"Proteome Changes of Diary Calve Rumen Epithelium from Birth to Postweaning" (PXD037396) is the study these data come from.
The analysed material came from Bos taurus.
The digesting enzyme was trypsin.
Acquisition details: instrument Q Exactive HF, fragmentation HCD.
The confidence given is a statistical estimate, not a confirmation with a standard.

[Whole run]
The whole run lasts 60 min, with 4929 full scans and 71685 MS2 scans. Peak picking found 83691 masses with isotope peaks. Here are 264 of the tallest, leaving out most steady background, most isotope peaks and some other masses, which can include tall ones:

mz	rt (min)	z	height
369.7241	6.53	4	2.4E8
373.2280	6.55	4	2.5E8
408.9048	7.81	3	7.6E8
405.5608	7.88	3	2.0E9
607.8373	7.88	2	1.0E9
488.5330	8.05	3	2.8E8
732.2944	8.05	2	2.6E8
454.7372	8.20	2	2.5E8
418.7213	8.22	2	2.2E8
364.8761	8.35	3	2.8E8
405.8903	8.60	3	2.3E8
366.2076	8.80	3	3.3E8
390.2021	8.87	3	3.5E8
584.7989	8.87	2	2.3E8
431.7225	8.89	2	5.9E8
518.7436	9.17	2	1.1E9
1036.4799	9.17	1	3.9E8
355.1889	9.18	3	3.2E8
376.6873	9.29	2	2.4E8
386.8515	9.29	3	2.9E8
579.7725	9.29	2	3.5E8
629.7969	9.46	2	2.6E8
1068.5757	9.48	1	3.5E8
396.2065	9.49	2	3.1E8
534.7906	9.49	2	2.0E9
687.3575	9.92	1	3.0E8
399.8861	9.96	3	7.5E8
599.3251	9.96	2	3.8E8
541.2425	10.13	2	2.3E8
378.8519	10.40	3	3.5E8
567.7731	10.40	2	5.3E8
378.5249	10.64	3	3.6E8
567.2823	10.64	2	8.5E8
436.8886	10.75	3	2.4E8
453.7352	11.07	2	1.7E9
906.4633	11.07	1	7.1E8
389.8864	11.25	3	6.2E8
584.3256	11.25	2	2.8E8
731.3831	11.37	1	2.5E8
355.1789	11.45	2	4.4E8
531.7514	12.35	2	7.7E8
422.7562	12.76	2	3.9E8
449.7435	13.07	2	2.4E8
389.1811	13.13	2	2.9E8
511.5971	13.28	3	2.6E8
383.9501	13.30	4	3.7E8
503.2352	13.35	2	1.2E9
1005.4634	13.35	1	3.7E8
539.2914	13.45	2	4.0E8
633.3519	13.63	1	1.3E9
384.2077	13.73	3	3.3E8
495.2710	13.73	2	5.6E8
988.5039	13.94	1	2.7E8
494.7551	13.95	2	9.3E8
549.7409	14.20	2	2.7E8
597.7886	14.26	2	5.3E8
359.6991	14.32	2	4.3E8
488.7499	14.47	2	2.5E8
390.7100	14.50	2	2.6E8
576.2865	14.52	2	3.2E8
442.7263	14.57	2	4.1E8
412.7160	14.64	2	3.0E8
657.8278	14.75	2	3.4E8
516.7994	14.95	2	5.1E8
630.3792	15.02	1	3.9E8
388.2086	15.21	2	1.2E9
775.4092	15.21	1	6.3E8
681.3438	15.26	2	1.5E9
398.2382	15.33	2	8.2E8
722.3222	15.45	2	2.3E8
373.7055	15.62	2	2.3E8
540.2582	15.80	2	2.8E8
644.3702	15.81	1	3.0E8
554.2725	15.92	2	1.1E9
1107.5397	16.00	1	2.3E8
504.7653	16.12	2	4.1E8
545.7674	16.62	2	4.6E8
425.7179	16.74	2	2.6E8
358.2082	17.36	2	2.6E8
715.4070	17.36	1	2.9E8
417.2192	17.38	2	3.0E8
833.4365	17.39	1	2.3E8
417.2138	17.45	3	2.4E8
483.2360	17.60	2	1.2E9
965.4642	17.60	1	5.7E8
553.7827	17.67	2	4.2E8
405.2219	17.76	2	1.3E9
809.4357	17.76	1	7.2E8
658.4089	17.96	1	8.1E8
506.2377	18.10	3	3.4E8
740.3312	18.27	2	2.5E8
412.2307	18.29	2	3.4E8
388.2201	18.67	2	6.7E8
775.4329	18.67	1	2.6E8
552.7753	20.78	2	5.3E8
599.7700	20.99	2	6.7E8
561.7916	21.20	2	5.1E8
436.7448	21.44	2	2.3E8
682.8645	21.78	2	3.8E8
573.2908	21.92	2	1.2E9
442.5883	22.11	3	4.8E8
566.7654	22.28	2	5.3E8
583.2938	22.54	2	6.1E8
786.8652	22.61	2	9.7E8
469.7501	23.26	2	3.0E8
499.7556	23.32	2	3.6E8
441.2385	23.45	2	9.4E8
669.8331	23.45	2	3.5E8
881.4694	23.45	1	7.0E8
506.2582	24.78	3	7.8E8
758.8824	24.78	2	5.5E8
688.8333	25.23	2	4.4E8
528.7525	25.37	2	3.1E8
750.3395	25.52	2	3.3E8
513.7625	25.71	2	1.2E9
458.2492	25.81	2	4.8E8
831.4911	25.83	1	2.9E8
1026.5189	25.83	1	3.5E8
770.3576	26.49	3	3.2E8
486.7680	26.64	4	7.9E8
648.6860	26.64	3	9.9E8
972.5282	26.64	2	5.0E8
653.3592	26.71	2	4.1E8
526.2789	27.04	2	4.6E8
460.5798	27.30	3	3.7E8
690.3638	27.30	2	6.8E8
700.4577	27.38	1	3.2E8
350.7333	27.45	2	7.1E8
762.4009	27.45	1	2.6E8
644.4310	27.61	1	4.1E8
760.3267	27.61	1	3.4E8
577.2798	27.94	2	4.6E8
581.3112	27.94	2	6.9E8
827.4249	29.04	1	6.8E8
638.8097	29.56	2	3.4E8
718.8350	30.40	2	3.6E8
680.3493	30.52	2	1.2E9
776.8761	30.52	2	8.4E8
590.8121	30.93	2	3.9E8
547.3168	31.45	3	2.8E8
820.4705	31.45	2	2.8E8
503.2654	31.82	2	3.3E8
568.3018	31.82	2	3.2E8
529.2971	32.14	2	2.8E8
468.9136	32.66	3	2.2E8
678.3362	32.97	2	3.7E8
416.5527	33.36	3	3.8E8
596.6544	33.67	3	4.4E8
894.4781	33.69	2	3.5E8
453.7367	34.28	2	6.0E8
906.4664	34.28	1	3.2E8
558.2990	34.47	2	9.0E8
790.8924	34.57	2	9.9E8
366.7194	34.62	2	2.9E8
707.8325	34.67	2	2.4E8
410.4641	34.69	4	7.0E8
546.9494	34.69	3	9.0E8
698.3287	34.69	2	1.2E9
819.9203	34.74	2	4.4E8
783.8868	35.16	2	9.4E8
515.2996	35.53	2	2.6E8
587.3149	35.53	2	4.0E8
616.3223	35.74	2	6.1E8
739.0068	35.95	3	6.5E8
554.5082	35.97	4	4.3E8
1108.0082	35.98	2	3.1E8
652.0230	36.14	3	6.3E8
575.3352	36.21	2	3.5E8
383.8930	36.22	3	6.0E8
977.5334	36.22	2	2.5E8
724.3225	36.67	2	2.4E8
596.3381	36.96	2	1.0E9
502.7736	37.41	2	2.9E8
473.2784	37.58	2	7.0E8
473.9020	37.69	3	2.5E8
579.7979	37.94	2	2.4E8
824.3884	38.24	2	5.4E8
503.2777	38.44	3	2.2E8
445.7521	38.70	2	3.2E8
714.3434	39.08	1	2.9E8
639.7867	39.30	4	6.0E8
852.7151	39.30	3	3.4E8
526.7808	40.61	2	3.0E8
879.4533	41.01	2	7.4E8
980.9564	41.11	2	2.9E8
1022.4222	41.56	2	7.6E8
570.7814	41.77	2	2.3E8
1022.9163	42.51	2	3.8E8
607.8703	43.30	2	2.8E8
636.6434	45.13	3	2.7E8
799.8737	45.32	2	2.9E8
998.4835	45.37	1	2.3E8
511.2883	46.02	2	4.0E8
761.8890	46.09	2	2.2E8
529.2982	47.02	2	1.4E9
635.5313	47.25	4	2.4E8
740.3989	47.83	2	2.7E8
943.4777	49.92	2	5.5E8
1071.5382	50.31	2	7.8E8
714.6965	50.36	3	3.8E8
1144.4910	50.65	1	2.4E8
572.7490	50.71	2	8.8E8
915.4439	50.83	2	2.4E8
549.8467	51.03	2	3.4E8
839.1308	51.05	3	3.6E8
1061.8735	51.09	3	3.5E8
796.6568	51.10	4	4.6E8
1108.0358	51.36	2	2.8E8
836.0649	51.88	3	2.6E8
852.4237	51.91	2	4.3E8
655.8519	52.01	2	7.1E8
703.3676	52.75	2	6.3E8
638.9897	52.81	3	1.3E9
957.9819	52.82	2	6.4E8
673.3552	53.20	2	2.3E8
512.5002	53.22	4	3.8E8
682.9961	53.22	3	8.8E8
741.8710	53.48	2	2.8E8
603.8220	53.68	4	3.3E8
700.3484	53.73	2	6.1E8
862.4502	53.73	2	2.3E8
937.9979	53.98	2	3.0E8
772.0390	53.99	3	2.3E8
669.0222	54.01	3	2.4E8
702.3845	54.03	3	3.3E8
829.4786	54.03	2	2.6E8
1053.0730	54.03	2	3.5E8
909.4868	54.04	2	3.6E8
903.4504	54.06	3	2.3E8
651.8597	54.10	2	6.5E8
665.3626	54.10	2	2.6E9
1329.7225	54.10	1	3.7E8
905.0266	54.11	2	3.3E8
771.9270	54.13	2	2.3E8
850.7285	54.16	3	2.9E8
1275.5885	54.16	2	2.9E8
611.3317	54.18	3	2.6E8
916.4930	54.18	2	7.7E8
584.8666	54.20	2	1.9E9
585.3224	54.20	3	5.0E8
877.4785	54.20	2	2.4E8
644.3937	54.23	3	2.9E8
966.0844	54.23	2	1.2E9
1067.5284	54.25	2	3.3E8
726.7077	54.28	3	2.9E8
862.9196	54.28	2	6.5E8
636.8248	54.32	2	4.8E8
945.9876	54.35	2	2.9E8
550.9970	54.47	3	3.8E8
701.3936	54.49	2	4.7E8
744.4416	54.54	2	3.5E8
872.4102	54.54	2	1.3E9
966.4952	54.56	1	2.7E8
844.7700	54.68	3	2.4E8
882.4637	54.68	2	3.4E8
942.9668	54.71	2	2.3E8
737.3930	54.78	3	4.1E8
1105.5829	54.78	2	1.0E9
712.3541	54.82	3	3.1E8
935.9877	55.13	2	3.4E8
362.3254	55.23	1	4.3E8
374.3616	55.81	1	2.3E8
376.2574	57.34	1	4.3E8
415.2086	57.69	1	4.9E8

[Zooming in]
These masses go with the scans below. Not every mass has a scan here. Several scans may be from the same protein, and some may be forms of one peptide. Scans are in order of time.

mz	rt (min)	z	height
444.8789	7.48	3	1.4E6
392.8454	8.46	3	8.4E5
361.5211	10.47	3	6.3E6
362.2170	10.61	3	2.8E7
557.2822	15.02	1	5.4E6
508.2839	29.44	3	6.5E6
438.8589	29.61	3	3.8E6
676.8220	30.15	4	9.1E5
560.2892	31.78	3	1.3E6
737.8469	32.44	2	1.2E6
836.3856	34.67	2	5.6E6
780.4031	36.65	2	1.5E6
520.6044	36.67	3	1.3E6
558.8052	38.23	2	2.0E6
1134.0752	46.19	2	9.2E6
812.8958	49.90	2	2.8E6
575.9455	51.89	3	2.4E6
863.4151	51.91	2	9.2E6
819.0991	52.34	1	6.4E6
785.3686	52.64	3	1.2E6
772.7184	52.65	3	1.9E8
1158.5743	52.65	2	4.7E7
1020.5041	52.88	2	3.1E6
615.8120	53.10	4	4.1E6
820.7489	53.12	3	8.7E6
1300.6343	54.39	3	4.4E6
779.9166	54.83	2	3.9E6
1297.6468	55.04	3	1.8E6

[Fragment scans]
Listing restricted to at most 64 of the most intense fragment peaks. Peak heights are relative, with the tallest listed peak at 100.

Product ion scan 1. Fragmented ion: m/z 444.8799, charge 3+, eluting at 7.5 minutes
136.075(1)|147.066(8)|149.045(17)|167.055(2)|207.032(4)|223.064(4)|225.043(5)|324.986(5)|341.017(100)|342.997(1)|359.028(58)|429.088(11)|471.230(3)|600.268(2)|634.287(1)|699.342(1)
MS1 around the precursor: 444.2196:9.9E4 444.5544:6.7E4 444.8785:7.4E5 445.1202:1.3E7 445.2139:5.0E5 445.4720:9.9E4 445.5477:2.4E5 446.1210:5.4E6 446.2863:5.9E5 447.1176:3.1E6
Annotated peaks: 136.075 is immonium Y | 471.230 is b4 | 600.268 is y4 | 634.287 is b5 | 699.342 is y5
Putative peptide: RDQAYVC[Carbamidomethyl]HQR
Assignment confidence: fairly high, 90%
Runners-up: none
Protein: Glutamine--tRNA ligase (QARS1, Q3MHH4)

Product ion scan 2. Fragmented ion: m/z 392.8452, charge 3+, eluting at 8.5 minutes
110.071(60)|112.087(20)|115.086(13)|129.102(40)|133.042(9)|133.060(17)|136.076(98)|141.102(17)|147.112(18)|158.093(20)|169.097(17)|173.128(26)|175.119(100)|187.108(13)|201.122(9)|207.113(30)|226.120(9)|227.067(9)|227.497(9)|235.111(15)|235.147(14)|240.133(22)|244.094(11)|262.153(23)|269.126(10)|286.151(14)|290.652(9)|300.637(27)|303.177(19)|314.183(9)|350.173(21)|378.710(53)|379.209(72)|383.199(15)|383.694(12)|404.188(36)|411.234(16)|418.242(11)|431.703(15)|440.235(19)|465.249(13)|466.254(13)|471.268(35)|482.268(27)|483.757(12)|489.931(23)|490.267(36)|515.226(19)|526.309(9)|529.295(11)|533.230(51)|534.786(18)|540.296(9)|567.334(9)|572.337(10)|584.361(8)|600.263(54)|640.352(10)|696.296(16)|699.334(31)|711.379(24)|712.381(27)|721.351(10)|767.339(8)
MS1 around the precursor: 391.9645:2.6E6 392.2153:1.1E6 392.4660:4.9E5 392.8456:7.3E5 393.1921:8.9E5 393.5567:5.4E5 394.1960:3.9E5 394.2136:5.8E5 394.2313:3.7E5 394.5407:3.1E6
Annotated peaks: 110.071 is immonium H | 112.087 is immonium R-NH3 | 133.042 is immonium C(cam) | 136.076 is immonium Y | 158.093 is y1-NH3 | 175.119 is y1 | 227.067 is b2-NH3 | 244.094 is b2 | 286.151 is y2-NH3 | 300.637 is y4++ | 303.177 is y2 | 350.173 is y5++ | 431.703 is y6++ | 440.235 is y3 | 600.263 is y4 | 699.334 is y5
Putative peptide: DQAYVC[Carbamidomethyl]HQR
Assignment confidence: high, 99%
Runners-up: none
Protein: Glutamine--tRNA ligase (QARS1, Q3MHH4)
Apparently also in the isolation window: KNPAAYENDR, 3+, precursor 393.19. Ions: 404.188 is y3 | 411.234 is b4 | 482.268 is b5 | 533.230 is y4 | 696.296 is y5

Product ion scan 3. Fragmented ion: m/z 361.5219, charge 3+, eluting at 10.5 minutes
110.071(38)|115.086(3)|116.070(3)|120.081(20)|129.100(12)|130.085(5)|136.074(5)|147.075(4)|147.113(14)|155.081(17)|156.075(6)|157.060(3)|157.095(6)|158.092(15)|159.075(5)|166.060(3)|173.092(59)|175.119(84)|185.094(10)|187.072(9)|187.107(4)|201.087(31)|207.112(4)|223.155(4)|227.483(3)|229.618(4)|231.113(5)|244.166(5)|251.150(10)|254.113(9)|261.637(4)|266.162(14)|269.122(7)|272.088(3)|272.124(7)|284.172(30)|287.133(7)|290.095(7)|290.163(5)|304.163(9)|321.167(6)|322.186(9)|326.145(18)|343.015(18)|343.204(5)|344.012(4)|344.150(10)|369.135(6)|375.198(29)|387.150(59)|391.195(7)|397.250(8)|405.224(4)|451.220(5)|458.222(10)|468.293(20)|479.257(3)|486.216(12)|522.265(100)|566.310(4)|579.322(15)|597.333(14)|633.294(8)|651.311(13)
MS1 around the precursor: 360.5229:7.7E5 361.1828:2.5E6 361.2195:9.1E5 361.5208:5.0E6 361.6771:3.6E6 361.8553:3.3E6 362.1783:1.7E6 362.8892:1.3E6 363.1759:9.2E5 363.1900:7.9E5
Annotated peaks: 110.071 is immonium H | 129.100 is y1-H2O | 130.085 is y1-NH3 | 147.113 is y1 | 157.095 is a2 | 185.094 is b2 | 254.113 is b3-H2O | 266.162 is y2-H2O | 272.124 is b3 | 284.172 is y2 | 290.163 is y5-H2O++ | 322.186 is int. ALH | 369.135 is b4-H2O | 387.150 is b4 | 397.250 is y3 | 458.222 is a5 | 468.293 is y4 | 486.216 is b5 | 579.322 is y5-H2O | 597.333 is y5
Putative peptide: PSSDVEALHK
Assignment confidence: high, 99%
Runners-up: none
Protein: Annexin A1 (ANXA1, P46193)

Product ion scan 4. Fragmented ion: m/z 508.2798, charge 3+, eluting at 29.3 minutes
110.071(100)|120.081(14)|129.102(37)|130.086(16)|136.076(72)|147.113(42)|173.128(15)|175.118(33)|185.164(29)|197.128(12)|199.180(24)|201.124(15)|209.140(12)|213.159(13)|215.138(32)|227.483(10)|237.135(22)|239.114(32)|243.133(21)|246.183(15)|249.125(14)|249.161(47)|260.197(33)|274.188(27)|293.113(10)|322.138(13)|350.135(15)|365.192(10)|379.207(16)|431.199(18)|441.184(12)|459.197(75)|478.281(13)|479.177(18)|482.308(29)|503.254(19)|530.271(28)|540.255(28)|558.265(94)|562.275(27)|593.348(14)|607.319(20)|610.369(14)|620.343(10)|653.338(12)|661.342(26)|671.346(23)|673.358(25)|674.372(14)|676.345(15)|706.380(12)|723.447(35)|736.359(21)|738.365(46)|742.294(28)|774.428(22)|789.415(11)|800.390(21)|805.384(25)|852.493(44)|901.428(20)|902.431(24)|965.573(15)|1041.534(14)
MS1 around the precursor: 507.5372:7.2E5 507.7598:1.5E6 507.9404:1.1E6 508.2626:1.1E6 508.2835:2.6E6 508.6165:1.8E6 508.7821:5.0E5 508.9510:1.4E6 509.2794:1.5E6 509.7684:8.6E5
Annotated peaks: 110.071 is immonium H | 129.102 is y1-H2O | 130.086 is y1-NH3 | 136.076 is immonium Y | 147.113 is y1 | 173.128 is y3++ | 185.164 is int. VI-CO | 209.140 is int. HV-CO | 213.159 is int. VI | 215.138 is int. IE-CO | 237.135 is int. HV | 239.114 is b2 | 243.133 is int. IE | 246.183 is y2 | 322.138 is int. TGY | 365.192 is int. QHV | 379.207 is int. LQH | 441.184 is b4-H2O | 459.197 is b4 | 482.308 is y4 | 530.271 is a5 | 540.255 is b5-H2O | 558.265 is b5 | 593.348 is y5-NH3 | 610.369 is y5 | 653.338 is b6-H2O | 671.346 is b6 | 723.447 is y6 | 800.390 is b7 | 852.493 is y7 | 965.573 is y8 | 1041.534 is b9
Putative peptide: HTGYVIELQHVVK
Assignment confidence: fairly high, 90%
Runners-up: none
Protein: Glutamine--tRNA ligase (QARS1, Q3MHH4)

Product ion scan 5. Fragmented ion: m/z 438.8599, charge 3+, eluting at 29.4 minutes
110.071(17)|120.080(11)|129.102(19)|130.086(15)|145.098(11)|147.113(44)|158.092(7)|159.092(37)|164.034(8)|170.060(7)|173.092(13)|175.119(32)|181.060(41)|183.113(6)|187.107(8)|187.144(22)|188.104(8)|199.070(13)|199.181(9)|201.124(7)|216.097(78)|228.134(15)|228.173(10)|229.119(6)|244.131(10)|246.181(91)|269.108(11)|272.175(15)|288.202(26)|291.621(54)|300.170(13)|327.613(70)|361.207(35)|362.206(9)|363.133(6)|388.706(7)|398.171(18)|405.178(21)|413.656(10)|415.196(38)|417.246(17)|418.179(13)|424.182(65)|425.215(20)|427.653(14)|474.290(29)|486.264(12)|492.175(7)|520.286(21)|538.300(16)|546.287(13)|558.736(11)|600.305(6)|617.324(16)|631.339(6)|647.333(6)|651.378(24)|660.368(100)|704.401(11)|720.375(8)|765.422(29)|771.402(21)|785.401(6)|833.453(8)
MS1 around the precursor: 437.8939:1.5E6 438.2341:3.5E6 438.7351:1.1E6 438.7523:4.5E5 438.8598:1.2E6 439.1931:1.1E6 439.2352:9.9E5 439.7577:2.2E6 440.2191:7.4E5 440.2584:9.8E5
Annotated peaks: 120.080 is immonium F | 158.092 is y1-NH3 | 175.119 is y1 | 288.202 is y2 | 405.178 is y10+++ | 417.246 is y3 | 546.287 is y4 | 558.736 is y9++ | 600.305 is y5-NH3 | 617.324 is y5
Putative peptide: TPAQFDAEELR with a calcium ion in place of two protons (+37.947 Da) (unlocalised)
Assignment confidence: low, 40%
Runners-up: none
Protein: Annexin A1 (ANXA1, P46193), if the peptide is right

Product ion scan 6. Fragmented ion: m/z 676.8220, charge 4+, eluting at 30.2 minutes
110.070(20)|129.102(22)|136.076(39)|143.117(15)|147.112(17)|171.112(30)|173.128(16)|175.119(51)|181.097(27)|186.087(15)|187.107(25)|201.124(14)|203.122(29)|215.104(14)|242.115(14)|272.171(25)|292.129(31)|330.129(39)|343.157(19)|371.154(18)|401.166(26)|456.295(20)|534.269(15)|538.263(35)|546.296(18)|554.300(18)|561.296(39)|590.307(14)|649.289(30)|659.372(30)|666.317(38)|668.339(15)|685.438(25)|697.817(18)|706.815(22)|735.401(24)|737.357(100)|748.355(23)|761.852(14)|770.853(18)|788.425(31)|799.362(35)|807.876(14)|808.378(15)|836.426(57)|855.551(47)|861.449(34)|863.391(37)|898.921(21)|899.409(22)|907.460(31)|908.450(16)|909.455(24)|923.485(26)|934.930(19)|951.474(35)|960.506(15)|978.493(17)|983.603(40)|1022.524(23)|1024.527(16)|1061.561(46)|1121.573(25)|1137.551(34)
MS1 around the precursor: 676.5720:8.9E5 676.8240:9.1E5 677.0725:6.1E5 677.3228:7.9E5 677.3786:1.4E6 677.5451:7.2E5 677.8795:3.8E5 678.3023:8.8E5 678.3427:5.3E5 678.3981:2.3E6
Annotated peaks: 110.070 is immonium H | 136.076 is immonium Y | 173.128 is a2 | 175.119 is y1 | 201.124 is b2 | 538.263 is y4 | 649.289 is y5-NH3 | 666.317 is y5 | 697.817 is b12-H2O++ | 706.815 is b12++ | 737.357 is y6 | 761.852 is b13-H2O++ | 770.853 is b13++ | 799.362 is b14++ | 836.426 is y7 | 863.391 is b15++ | 898.921 is b16++ | 907.460 is y8 | 978.493 is y9
Putative peptide: TVHQNSIYHC[Carbamidomethyl]ATQGQAAVAQSFER with an M+1 precursor
Assignment confidence: fairly high, 90%
Runners-up: none
Protein: Kynurenine aminotransferase 1 (KYAT1, A0AAA9TKC4)

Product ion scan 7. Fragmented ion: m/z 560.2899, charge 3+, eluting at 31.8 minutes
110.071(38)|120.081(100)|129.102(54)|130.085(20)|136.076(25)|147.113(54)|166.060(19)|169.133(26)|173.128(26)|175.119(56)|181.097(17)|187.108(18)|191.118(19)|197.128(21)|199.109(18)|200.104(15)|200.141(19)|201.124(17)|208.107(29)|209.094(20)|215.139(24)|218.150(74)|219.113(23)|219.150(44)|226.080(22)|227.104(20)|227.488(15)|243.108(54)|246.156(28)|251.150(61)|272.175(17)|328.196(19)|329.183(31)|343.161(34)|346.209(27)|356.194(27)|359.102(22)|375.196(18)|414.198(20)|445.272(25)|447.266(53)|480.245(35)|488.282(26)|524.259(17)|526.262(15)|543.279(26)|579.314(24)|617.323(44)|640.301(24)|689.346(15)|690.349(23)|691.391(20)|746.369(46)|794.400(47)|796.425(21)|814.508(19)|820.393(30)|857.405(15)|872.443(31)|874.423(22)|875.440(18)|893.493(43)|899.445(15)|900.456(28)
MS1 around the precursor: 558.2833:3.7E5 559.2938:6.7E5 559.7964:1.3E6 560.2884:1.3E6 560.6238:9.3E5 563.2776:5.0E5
Annotated peaks: 110.071 is immonium H | 120.081 is immonium F | 175.119 is y1 | 246.156 is y2 | 251.150 is b2 | 375.196 is y3 | 447.266 is b4 | 488.282 is y4 | 617.323 is y5 | 691.391 is b6 | 746.369 is y6 | 857.405 is y7-NH3 | 874.423 is y7
Putative peptide: IHPVPFNQEELEAR
Assignment confidence: high, 99%
Runners-up: none
Protein: UDP-glucuronosyltransferase (UGT1A6, O18736)

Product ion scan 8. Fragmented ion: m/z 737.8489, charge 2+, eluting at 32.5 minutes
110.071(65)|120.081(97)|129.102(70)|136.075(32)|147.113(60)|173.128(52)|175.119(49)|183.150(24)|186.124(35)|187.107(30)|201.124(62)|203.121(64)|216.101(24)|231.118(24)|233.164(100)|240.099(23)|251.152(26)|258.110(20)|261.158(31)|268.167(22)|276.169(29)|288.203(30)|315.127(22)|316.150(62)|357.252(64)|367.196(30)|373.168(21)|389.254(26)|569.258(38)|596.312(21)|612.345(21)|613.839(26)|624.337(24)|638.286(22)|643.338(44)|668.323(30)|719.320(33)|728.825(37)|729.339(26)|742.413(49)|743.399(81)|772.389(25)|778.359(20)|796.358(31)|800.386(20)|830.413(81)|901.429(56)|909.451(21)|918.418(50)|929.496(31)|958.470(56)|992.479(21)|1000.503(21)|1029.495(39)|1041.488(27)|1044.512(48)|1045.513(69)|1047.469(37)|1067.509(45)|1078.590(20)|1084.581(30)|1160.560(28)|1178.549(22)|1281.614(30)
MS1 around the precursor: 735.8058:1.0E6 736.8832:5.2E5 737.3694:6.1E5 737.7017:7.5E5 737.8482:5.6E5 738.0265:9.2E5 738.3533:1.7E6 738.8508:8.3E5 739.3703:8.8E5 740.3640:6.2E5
Annotated peaks: 120.081 is immonium F | 129.102 is y1-H2O | 147.113 is y1 | 203.121 is a2 | 231.118 is b2 | 596.312 is y5 | 729.339 is p-NH3++ | 800.386 is y7 | 901.429 is y8 | 958.470 is y9 | 1029.495 is y10
Putative peptide: MVSQAGTGFSFNTK
Assignment confidence: high, 99%
Runners-up: none
Protein: Large ribosomal subunit protein bL33m (MRPL33, Q3SZ47)
Apparently also in the isolation window: QGELESYVSDGYK, 2+, precursor 737.84. Ions: 315.127 is b3 | 367.196 is y3 | 569.258 is y5 | 668.323 is y6 | 918.418 is y8 | 1047.469 is y9

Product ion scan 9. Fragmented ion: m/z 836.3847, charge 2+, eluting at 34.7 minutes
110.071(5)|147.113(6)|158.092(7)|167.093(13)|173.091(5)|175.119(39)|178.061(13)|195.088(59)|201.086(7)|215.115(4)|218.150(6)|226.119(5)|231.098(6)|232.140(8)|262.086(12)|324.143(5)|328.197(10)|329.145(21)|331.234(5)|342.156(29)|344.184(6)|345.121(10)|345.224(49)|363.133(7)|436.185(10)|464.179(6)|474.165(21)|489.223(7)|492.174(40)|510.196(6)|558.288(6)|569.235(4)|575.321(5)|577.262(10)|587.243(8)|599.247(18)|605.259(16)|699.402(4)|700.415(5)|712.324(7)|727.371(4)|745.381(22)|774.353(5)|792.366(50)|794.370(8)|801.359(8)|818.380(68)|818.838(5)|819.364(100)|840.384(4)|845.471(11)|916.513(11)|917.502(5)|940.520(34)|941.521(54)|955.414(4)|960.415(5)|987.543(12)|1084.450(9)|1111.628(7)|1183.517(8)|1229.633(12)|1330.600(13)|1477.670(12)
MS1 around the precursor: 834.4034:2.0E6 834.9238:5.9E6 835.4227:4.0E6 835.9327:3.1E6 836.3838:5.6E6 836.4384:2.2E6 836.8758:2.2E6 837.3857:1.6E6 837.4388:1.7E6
Annotated peaks: 110.071 is immonium H | 147.113 is y1 | 167.093 is a2 | 195.088 is b2 | 324.143 is b3-H2O | 342.156 is b3 | 436.185 is y3 | 489.223 is b4 | 599.247 is y4 | 712.324 is y5 | 840.384 is y6 | 955.414 is y7 | 960.415 is b8 | 1084.450 is y8 | 1183.517 is y9 | 1330.600 is y10 | 1477.670 is y11
Putative peptide: GHFFVEDQIYC[Carbamidomethyl]EK
Assignment confidence: fairly high, 90%
Runners-up: none
Protein: PDZ and LIM domain protein 1 (PDLIM1, Q5E9E1)

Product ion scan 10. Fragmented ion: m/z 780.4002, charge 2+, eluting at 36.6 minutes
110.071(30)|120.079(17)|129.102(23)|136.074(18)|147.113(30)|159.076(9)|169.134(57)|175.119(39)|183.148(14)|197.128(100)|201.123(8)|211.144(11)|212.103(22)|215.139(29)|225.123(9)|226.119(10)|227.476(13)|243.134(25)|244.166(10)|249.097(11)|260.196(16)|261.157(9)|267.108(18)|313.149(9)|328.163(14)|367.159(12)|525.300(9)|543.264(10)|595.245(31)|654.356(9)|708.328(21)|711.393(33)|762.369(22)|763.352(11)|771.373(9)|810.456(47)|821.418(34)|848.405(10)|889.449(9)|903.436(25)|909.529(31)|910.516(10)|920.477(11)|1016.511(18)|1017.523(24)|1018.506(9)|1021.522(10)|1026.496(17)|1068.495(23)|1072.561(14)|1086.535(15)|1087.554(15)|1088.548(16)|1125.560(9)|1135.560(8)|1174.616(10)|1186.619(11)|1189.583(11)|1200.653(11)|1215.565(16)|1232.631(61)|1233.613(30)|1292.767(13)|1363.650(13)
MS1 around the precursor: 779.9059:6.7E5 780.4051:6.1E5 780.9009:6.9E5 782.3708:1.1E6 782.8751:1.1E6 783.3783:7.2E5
Annotated peaks: 129.102 is y1-H2O | 147.113 is y1 | 169.134 is a2 | 197.128 is b2 | 313.149 is int. PNT | 328.163 is b3 | 525.300 is int. PNTVL | 595.245 is y6 | 708.328 is y7 | 771.373 is p-H2O++ | 821.418 is y8 | 903.436 is y9-NH3 | 920.477 is y9 | 1021.522 is y10 | 1135.560 is y11 | 1232.631 is y12 | 1363.650 is y13
Putative peptide: PVMPNTVLIGGSSC[Carbamidomethyl]K
Assignment confidence: high, 99%
Runners-up: none
Protein: UDP-glucuronosyltransferase (UGT1A6, O18736)

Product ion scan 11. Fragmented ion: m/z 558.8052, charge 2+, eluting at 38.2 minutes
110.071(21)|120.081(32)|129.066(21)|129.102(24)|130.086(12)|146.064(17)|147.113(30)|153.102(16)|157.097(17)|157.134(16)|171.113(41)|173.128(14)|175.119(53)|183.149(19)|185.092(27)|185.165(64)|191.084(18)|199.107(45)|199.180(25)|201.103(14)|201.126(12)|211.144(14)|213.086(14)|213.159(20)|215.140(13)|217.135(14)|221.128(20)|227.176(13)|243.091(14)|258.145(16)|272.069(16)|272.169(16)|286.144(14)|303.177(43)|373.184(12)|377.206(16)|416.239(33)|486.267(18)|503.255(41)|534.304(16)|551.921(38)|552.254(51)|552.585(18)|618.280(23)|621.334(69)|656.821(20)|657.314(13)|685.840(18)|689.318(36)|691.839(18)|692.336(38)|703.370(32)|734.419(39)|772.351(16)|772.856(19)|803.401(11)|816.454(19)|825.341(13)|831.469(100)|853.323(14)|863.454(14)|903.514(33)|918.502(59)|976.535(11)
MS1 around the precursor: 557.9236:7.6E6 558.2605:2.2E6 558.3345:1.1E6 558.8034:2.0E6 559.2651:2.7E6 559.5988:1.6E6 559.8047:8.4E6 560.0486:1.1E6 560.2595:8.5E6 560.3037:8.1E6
Annotated peaks: 171.113 is a2 | 175.119 is y1 | 199.107 is b2 | 258.145 is a3 | 272.169 is y2 | 416.239 is y7++ | 534.304 is y4 | 621.334 is y5 | 734.419 is y6 | 831.469 is y7 | 918.502 is y8
Putative peptide: TPSPLSYVPR
Assignment confidence: high, 99%
Runners-up: none
Protein: UDP-glucuronosyltransferase (UGT1A6, O18736)

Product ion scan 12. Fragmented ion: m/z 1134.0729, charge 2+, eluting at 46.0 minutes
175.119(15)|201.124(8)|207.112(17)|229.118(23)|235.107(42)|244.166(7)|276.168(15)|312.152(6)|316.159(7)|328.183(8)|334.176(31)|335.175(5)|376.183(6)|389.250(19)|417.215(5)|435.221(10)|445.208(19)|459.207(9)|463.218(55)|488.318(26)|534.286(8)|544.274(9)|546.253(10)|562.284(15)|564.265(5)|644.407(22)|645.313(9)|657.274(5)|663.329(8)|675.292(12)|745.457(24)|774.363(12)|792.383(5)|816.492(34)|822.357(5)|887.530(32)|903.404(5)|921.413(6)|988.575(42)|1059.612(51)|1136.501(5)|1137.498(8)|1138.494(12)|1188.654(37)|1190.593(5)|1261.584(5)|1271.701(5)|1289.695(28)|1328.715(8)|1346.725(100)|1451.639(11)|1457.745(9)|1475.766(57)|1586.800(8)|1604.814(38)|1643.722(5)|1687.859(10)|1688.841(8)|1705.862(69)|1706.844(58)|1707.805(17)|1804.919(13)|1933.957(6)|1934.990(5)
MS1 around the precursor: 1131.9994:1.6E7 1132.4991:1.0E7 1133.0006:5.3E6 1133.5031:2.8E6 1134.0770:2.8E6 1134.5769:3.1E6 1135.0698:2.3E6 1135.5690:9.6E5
Annotated peaks: 175.119 is y1 | 201.124 is int. VT | 207.112 is a2 | 229.118 is int. VE | 235.107 is b2 | 276.168 is y2 | 316.159 is b3-H2O | 334.176 is b3 | 376.183 is int. FVE | 389.250 is y3 | 435.221 is a4 | 445.208 is b4-H2O | 459.207 is int. EVTE | 463.218 is b4 | 488.318 is y4 | 544.274 is b5-H2O | 562.284 is b5 | 644.407 is y6 | 645.313 is b6-H2O | 663.329 is b6 | 745.457 is y7 | 774.363 is b7-H2O | 792.383 is b7 | 816.492 is y8 | 887.530 is y9 | 903.404 is b8-H2O | 921.413 is b8 | 988.575 is y10 | 1059.612 is y11 | 1188.654 is y12 | 1271.701 is y13-H2O | 1289.695 is y13 | 1328.715 is y14-H2O | 1346.725 is y14 | 1451.639 is b14 | 1457.745 is y15-H2O | 1475.766 is y15 | 1586.800 is y16-H2O | 1604.814 is y16 | 1687.859 is y17-H2O | 1688.841 is y17-NH3 | 1705.862 is y17 | 1804.919 is y18 | 1933.957 is y19
Putative peptide: SFVEVTEEGTEATAATGVVITR
Assignment confidence: high, 99%
Runners-up: none
Protein: LOC511106 protein (LOC511106, A8E4Q3)

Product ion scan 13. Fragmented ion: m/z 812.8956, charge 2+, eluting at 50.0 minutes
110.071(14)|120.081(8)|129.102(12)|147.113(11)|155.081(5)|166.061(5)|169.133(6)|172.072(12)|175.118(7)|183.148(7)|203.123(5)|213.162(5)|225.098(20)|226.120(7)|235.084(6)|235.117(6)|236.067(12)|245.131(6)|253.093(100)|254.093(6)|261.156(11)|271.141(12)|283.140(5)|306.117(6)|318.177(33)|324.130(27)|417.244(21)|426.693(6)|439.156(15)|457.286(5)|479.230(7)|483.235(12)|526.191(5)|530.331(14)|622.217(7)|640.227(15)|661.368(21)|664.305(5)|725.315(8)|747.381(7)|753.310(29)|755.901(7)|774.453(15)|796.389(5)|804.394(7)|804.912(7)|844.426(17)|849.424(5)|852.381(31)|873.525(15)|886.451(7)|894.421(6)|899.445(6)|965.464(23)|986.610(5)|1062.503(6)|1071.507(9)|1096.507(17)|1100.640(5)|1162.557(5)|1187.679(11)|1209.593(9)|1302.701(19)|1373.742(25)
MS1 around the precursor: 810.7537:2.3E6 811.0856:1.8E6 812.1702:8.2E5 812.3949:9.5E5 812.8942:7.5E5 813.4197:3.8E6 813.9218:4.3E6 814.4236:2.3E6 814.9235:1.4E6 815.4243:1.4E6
Annotated peaks: none
Putative peptide: unknown

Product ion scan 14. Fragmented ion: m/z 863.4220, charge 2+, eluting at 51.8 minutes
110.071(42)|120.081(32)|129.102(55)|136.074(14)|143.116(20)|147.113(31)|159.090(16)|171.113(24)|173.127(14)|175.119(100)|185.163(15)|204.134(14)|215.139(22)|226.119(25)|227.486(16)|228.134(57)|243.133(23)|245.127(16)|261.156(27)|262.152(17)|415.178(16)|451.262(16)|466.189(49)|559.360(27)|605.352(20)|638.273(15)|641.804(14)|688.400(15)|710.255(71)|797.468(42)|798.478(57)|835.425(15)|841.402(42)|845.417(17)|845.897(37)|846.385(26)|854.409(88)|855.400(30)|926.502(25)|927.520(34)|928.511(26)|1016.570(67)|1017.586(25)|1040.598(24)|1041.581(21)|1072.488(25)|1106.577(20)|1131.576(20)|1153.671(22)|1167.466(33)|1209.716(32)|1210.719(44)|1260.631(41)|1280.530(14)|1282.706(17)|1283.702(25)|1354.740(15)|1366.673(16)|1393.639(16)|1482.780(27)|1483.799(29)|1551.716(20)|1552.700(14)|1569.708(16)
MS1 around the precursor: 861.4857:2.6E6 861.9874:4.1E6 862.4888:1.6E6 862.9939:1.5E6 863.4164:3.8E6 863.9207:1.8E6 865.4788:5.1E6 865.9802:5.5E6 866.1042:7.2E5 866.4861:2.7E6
Annotated peaks: 143.116 is a2 | 171.113 is b2 | 175.119 is y1 | 228.134 is b3 | 245.127 is y2-NH3 | 262.152 is y2 | 466.189 is b5 | 559.360 is y5 | 688.400 is y6 | 710.255 is b7 | 854.409 is p-H2O++ | 1016.570 is y9 | 1167.466 is b11 | 1260.631 is y11 | 1393.639 is b13 | 1551.716 is b15
Putative peptide: GLGTDEDTLNEILASR with a sodium ion in place of a proton (+21.982 Da); the site is not settled
Assignment confidence: fairly high, 90%
Runners-up: none
Protein: Annexin A1 (ANXA1, P46193)

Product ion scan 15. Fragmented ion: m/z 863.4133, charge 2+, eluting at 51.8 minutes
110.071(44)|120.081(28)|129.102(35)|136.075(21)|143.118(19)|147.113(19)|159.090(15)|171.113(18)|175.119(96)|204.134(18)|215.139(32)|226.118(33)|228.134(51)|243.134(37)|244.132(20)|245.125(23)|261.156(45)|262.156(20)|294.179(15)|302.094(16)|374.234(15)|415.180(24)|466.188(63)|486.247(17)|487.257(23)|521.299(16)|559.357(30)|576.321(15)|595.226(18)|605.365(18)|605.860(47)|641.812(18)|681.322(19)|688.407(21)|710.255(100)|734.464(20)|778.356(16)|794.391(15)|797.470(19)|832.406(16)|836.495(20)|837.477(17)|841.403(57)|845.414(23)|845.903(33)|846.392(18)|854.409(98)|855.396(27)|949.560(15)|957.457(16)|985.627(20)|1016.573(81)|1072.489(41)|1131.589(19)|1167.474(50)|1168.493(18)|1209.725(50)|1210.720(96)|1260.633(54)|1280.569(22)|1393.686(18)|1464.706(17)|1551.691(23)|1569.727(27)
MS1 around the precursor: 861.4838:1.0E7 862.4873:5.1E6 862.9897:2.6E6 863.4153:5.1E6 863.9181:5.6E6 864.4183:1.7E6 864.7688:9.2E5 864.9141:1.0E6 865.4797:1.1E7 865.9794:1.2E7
Same precursor as scan 14 and at about the same time. Shared peaks include that scan's b11, b15, y1, y2, y5, y6, y9 and y11.
Annotated peaks: 143.118 is a2 | 171.113 is b2 | 175.119 is y1 | 215.139 is int. TL | 228.134 is b3 | 243.134 is int. EI | 245.125 is y2-NH3 | 262.156 is y2 | 466.188 is b5 | 559.357 is y5 | 595.226 is b6 | 688.407 is y6 | 710.255 is b7 | 778.356 is y14++ | 854.409 is p-H2O++ | 1016.573 is y9 | 1131.589 is y10 | 1167.474 is b11 | 1260.633 is y11 | 1280.569 is b12 | 1464.706 is b14 | 1551.691 is b15
Putative peptide: GLGTDEDTLNEILASR plus a sodium ion in place of a proton (+21.982 Da), site not determined
Assignment confidence: fairly high, 90%
Runners-up: none
Protein: Annexin A1 (ANXA1, P46193)

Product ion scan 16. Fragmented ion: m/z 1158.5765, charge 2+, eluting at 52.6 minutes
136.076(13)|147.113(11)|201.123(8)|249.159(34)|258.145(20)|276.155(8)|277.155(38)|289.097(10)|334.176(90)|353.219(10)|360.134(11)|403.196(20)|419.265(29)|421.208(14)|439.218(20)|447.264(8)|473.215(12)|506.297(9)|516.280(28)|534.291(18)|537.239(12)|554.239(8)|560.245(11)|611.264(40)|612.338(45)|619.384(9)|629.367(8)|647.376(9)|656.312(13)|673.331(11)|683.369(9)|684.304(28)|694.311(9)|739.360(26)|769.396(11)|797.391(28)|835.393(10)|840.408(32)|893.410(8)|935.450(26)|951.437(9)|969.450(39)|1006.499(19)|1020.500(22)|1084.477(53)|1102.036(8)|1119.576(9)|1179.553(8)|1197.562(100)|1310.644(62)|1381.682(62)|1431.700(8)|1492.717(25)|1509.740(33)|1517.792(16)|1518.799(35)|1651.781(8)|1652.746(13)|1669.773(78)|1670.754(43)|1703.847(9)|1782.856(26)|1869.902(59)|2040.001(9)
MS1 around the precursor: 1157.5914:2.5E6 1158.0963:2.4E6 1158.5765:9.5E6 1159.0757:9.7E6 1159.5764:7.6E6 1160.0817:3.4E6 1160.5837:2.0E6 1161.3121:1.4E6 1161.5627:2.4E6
Annotated peaks: 136.076 is immonium Y | 147.113 is y1 | 201.123 is int. IS | 249.159 is a2 | 258.145 is y2-H2O | 276.155 is y2 | 277.155 is b2 | 289.097 is int. C[Carbamidomethyl]Q | 334.176 is b3 | 360.134 is int. C[Carbamidomethyl]QA | 419.265 is a4 | 421.208 is y3-H2O | 439.218 is y3 | 447.264 is b4 | 473.215 is int. LC[Carbamidomethyl]QA | 506.297 is a5 | 516.280 is b5-H2O | 534.291 is b5 | 554.239 is y4 | 611.264 is y5 | 619.384 is a6 | 629.367 is b6-H2O | 647.376 is b6 | 739.360 is y6 | 835.393 is y14++ | 840.408 is y7 | 951.437 is y8-H2O | 969.450 is y8 | 1006.499 is b9 | 1020.500 is y18++ | 1084.477 is y9 | 1102.036 is y19++ | 1119.576 is b10 | 1179.553 is y10-H2O | 1197.562 is y10 | 1310.644 is y11 | 1381.682 is y12 | 1492.717 is y13-NH3 | 1509.740 is y13 | 1652.746 is y14-NH3 | 1669.773 is y14 | 1782.856 is y15 | 1869.902 is y16 | 2040.001 is y18
Putative peptide: LYGISLC[Carbamidomethyl]QAILDETKGDYEK
Assignment confidence: high, 99%
Runners-up: none
Protein: Annexin A1 (ANXA1, P46193)

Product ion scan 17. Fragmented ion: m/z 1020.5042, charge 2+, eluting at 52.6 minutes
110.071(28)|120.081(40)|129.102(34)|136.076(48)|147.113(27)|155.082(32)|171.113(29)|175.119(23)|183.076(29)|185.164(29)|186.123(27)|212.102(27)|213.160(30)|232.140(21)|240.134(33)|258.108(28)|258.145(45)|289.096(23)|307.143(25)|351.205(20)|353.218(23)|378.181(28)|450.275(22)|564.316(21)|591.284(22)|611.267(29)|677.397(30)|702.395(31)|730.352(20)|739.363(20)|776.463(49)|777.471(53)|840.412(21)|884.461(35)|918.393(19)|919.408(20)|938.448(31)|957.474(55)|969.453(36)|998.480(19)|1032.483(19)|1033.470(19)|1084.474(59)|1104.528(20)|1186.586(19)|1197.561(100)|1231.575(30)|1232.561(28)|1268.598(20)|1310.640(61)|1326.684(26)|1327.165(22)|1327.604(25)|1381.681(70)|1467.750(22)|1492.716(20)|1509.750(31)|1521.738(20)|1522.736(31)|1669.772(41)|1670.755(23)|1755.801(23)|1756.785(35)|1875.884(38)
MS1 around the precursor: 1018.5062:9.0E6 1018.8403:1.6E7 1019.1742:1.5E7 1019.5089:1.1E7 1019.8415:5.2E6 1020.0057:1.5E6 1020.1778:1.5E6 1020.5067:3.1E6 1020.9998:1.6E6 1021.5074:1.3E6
Compared with scan 16, this peptide measures about 276.14 Da lighter. Shared peaks include scan 16's y7, y8, y9, y10, y11, y12, y13 and y14. Shifted by that mass: that scan's b5 to 258.145 (b3 here), b9 to 730.352 (b7 here).
Annotated peaks: 129.102 is y1-H2O | 136.076 is immonium Y | 147.113 is y1 | 171.113 is b2 | 240.134 is b3-H2O | 258.145 is b3 | 353.218 is b4-H2O | 611.267 is y5 | 730.352 is b7 | 739.363 is y6 | 840.412 is y7 | 938.448 is b17-H2O++ | 969.453 is y8 | 1084.474 is y9 | 1197.561 is y10 | 1310.640 is y11 | 1381.681 is y12 | 1492.716 is y13-NH3 | 1509.750 is y13 | 1669.772 is y14 | 1875.884 is b17-H2O
Putative peptide: GISLC[Carbamidomethyl]QAILDETKGDYEK
Assignment confidence: high, 99%
Runners-up: none
Protein: Annexin A1 (ANXA1, P46193)

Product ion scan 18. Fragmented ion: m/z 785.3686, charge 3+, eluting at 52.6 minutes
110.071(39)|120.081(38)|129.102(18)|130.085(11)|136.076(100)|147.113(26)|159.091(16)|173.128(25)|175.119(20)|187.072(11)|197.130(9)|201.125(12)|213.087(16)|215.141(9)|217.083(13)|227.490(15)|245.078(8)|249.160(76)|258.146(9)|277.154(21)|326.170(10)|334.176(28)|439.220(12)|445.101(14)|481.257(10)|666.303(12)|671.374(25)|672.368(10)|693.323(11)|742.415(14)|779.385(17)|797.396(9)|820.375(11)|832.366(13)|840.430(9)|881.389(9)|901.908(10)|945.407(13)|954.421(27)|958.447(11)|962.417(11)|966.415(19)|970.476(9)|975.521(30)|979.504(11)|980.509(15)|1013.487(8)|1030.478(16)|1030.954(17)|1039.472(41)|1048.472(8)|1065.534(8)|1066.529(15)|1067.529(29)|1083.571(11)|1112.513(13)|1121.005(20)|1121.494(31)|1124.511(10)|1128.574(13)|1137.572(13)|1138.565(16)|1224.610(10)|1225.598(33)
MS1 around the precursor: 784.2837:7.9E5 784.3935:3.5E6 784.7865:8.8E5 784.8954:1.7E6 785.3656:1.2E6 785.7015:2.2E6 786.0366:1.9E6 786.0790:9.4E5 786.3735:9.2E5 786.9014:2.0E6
Annotated peaks: 129.102 is y1-H2O | 130.085 is y1-NH3 | 136.076 is immonium Y | 147.113 is y1 | 249.160 is a2 | 258.146 is y2-H2O | 277.154 is b2 | 334.176 is b3 | 439.220 is y3 | 693.323 is y18+++ | 901.908 is y15-H2O++ | 945.407 is y16-H2O++ | 954.421 is y16++ | 958.447 is b17++ | 1030.478 is y18-H2O++ | 1039.472 is y18++ | 1121.005 is y19++
Putative peptide: LYGISLC[Carbamidomethyl]QAILDETKGDYEK plus a calcium ion in place of two protons (+37.947 Da), site not determined
Assignment confidence: low, 40%
Runners-up: none
Protein: Annexin A1 (ANXA1, P46193), if the peptide is right

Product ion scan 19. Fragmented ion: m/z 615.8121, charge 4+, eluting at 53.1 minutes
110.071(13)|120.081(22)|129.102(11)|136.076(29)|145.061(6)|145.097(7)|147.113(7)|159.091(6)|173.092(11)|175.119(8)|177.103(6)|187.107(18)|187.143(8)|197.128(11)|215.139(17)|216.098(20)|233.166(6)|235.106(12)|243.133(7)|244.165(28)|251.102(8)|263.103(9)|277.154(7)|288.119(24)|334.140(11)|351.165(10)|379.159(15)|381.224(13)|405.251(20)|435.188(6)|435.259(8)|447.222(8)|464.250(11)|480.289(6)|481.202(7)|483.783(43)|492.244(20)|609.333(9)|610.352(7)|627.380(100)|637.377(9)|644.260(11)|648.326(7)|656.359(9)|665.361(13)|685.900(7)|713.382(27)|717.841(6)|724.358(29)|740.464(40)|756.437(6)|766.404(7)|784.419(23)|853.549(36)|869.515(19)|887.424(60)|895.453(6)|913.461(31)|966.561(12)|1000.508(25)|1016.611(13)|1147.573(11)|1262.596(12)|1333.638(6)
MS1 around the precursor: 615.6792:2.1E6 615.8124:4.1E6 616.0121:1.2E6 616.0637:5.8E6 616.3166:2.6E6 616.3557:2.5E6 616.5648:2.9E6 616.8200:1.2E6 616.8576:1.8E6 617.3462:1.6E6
Annotated peaks: 110.071 is immonium H | 120.081 is immonium F | 129.102 is y1-H2O | 136.076 is immonium Y | 147.113 is y1 | 244.165 is y2 | 288.119 is int. TAD | 334.140 is int. ADF | 381.224 is y3 | 435.188 is int. TADF | 447.222 is int. ADFL | 480.289 is y4 | 481.202 is int. DEVH | 492.244 is y8-NH3++ | 609.333 is y5 | 648.326 is b13-H2O++ | 656.359 is b6 | 713.382 is b7 | 717.841 is y12++ | 724.358 is y6 | 766.404 is b8-H2O | 784.419 is b8 | 887.424 is y7 | 895.453 is b9-H2O | 913.461 is b9 | 1000.508 is y8 | 1147.573 is y9 | 1262.596 is y10 | 1333.638 is y11
Putative peptide: KIEIGDGAELTADFLYDEVHPK
Assignment confidence: high, 99%
Runners-up: none
Protein: Twinfilin actin binding protein 2 (TWF2, A0AAA9RYK0)
Apparently also in the isolation window: SGAYLIPLLER, 2+, precursor 616.36. Ions: 145.061 is b2 | 175.119 is y1 | 216.098 is b3 | 379.159 is b4 | 627.380 is y5 | 740.464 is y6 | 853.549 is y7 | 1016.611 is y8

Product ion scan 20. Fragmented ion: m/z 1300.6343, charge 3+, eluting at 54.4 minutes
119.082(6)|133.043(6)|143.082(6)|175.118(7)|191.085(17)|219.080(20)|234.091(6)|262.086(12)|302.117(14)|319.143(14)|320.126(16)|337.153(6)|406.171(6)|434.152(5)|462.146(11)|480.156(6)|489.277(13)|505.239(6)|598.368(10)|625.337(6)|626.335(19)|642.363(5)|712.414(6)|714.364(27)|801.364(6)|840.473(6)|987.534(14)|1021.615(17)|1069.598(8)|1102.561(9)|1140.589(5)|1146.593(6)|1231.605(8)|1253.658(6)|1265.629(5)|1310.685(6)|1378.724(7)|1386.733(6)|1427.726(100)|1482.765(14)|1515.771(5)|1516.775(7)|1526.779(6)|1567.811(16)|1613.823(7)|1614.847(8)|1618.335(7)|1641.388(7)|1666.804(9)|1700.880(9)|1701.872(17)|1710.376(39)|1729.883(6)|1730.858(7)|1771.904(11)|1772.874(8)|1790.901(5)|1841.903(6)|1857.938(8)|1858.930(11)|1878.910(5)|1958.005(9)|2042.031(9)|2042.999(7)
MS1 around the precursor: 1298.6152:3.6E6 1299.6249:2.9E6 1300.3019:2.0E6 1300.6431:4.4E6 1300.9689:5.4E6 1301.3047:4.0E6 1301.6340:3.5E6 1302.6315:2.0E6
Annotated peaks: 133.043 is immonium C(cam) | 175.118 is y1 | 191.085 is a2 | 219.080 is b2 | 234.091 is int. TC[Carbamidomethyl]-CO | 262.086 is int. TC[Carbamidomethyl] | 302.117 is b3-H2O | 320.126 is b3 | 462.146 is b4-H2O | 480.156 is b4 | 489.277 is y5 | 626.335 is y6 | 714.364 is y13++ | 840.473 is y8 | 987.534 is y9 | 1102.561 is y10 | 1146.593 is y22++ | 1231.605 is y11 | 1253.658 is y24++ | 1427.726 is y13 | 1482.765 is y28++ | 1526.779 is y14 | 1567.811 is y30++ | 1613.823 is y15 | 1618.335 is y31++ | 1700.880 is y16 | 1701.872 is y33-NH3++ | 1710.376 is y33++ | 1771.904 is y17 | 2042.031 is y20
Putative peptide: SMTC[Carbamidomethyl]PSTGLTEDILTHIGNVASSVPVEDFTIHGGLSR with an M+1 precursor
Assignment confidence: high, 99%
Runners-up: none
Protein: 2-oxoglutarate dehydrogenase complex component E1 (OGDH, Q148N0)

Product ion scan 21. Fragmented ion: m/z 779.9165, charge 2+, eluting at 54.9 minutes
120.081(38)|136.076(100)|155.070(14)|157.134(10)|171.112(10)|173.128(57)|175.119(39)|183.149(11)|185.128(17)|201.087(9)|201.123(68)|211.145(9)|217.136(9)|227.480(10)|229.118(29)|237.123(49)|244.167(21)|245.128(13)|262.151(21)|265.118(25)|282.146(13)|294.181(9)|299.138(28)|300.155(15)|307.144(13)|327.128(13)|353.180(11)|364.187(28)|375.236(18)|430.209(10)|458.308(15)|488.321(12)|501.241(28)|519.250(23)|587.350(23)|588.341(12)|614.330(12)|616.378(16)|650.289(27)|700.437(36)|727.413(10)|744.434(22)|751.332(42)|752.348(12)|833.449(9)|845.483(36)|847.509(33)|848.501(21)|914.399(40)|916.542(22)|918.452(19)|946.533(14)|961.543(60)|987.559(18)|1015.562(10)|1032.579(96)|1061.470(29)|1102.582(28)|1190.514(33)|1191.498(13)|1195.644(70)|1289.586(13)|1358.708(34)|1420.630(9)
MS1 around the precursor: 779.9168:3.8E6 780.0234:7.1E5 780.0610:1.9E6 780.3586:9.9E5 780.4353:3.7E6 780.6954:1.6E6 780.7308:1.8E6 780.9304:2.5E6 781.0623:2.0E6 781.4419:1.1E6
Annotated peaks: 120.081 is immonium F | 136.076 is immonium Y | 157.134 is int. AL-CO | 173.128 is a2 | 175.119 is y1 | 185.128 is int. AL | 201.087 is int. EA | 201.123 is b2 | 364.187 is b3 | 458.308 is y4 | 587.350 is y5 | 700.437 is y6 | 847.509 is y7 | 961.543 is y8 | 1015.562 is y9-NH3 | 1032.579 is y9 | 1195.644 is y10 | 1358.708 is y11
Putative peptide: SLYYANFLEALVR
Assignment confidence: high, 99%
Runners-up: none
Protein: Eukaryotic translation initiation factor 3 subunit J (EIF3J, Q0VCU8)

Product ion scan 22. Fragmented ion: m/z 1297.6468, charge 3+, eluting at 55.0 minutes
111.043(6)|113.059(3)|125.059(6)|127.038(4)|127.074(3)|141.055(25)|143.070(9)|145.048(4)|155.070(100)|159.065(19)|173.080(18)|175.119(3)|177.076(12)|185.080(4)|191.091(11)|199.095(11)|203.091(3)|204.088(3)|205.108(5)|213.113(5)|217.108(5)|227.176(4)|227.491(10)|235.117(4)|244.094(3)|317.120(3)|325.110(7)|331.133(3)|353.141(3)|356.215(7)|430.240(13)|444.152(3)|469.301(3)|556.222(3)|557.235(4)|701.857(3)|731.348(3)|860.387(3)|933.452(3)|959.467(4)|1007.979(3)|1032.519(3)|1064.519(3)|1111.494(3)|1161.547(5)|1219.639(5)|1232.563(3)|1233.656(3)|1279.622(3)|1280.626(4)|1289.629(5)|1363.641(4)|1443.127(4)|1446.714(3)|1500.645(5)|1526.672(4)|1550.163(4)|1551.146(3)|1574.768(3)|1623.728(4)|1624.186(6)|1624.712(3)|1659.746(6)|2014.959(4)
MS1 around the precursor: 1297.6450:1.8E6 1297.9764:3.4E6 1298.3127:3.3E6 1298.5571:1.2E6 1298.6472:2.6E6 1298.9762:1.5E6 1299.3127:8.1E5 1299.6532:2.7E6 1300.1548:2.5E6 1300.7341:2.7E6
Annotated peaks: 227.176 is b2 | 356.215 is b3 | 469.301 is b4 | 701.857 is y12++ | 933.452 is y8 | 959.467 is y17++ | 1007.979 is y18++ | 1032.519 is y9 | 1064.519 is y19++ | 1161.547 is y10 | 1289.629 is y11 | 1574.768 is y14 | 2014.959 is y18
Putative peptide: ILEIPYTGGELSMM[Oxidation]VLLPDEVDGLQEVEDQLTAEK
Assignment confidence: low, 45%
Runners-up: ILEIPYTGGELSM[Oxidation]MVLLPDEVDGLQEVEDQLTAEK (low, 45%)
Localization is not certain.
Protein: LOC511106 protein (LOC511106, A8E4Q3)

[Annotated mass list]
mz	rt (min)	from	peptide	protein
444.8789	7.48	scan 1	RDQAYVC[Carbamidomethyl]HQR	QARS1
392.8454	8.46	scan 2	DQAYVC[Carbamidomethyl]HQR	QARS1
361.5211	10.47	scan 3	PSSDVEALHK	ANXA1
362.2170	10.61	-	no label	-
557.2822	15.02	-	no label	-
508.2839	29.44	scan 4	HTGYVIELQHVVK	QARS1
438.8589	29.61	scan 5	TPAQFDAEELR plus a calcium ion in place of two protons (+37.947 Da), site not determined (only a guess)	ANXA1, if the peptide is right
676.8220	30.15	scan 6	TVHQNSIYHC[Carbamidomethyl]ATQGQAAVAQSFER with an M+1 precursor	KYAT1
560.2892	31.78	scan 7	IHPVPFNQEELEAR	UGT1A6
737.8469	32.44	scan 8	MVSQAGTGFSFNTK	MRPL33
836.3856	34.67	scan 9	GHFFVEDQIYC[Carbamidomethyl]EK	PDLIM1
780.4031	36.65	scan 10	PVMPNTVLIGGSSC[Carbamidomethyl]K	UGT1A6
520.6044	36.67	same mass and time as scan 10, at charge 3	PVMPNTVLIGGSSC[Carbamidomethyl]K	UGT1A6
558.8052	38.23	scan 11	TPSPLSYVPR	UGT1A6
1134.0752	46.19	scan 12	SFVEVTEEGTEATAATGVVITR	LOC511106 protein (A8E4Q3)
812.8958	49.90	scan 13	no label	-
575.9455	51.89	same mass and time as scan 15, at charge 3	GLGTDEDTLNEILASR with a sodium ion in place of a proton (+21.982 Da) (unlocalised)	ANXA1
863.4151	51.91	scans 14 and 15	GLGTDEDTLNEILASR, carrying a sodium ion in place of a proton (+21.982 Da) at an undetermined site	ANXA1
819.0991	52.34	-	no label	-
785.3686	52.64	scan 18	LYGISLC[Carbamidomethyl]QAILDETKGDYEK, carrying a calcium ion in place of two protons (+37.947 Da) at an undetermined site (only a guess)	ANXA1, if the peptide is right
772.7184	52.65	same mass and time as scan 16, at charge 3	LYGISLC[Carbamidomethyl]QAILDETKGDYEK	ANXA1
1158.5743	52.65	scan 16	LYGISLC[Carbamidomethyl]QAILDETKGDYEK	ANXA1
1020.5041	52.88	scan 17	GISLC[Carbamidomethyl]QAILDETKGDYEK	ANXA1
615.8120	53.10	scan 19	KIEIGDGAELTADFLYDEVHPK	TWF2
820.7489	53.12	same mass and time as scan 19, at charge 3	KIEIGDGAELTADFLYDEVHPK	TWF2
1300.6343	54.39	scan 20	SMTC[Carbamidomethyl]PSTGLTEDILTHIGNVASSVPVEDFTIHGGLSR with an M+1 precursor	OGDH
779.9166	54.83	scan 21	SLYYANFLEALVR	EIF3J
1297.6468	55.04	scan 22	ILEIPYTGGELSMM[Oxidation]VLLPDEVDGLQEVEDQLTAEK (site uncertain)	LOC511106 protein (A8E4Q3)

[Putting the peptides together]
- Scans 1, 2 and 4: 3 peptides of Glutamine--tRNA ligase (QARS1, Q3MHH4). These scans cover residues 352-361 and 640-652 of its 775 residues.
- Scans 3, 14, 15, 16 and 17: 4 peptides of Annexin A1 (ANXA1, P46193). These scans cover residues 44-53, 129-144 and 318-337 of its 346 residues. Scans 5 and 18 may belong here too.
- Scans 7, 10 and 11: 3 peptides of UDP-glucuronosyltransferase (UGT1A6, O18736). These scans cover residues 74-87, 182-191 and 263-277 of its 529 residues.
- Scans 12 and 22: 2 peptides of LOC511106 protein (LOC511106, A8E4Q3). These scans cover residues 230-264 and 332-353 of its 389 residues.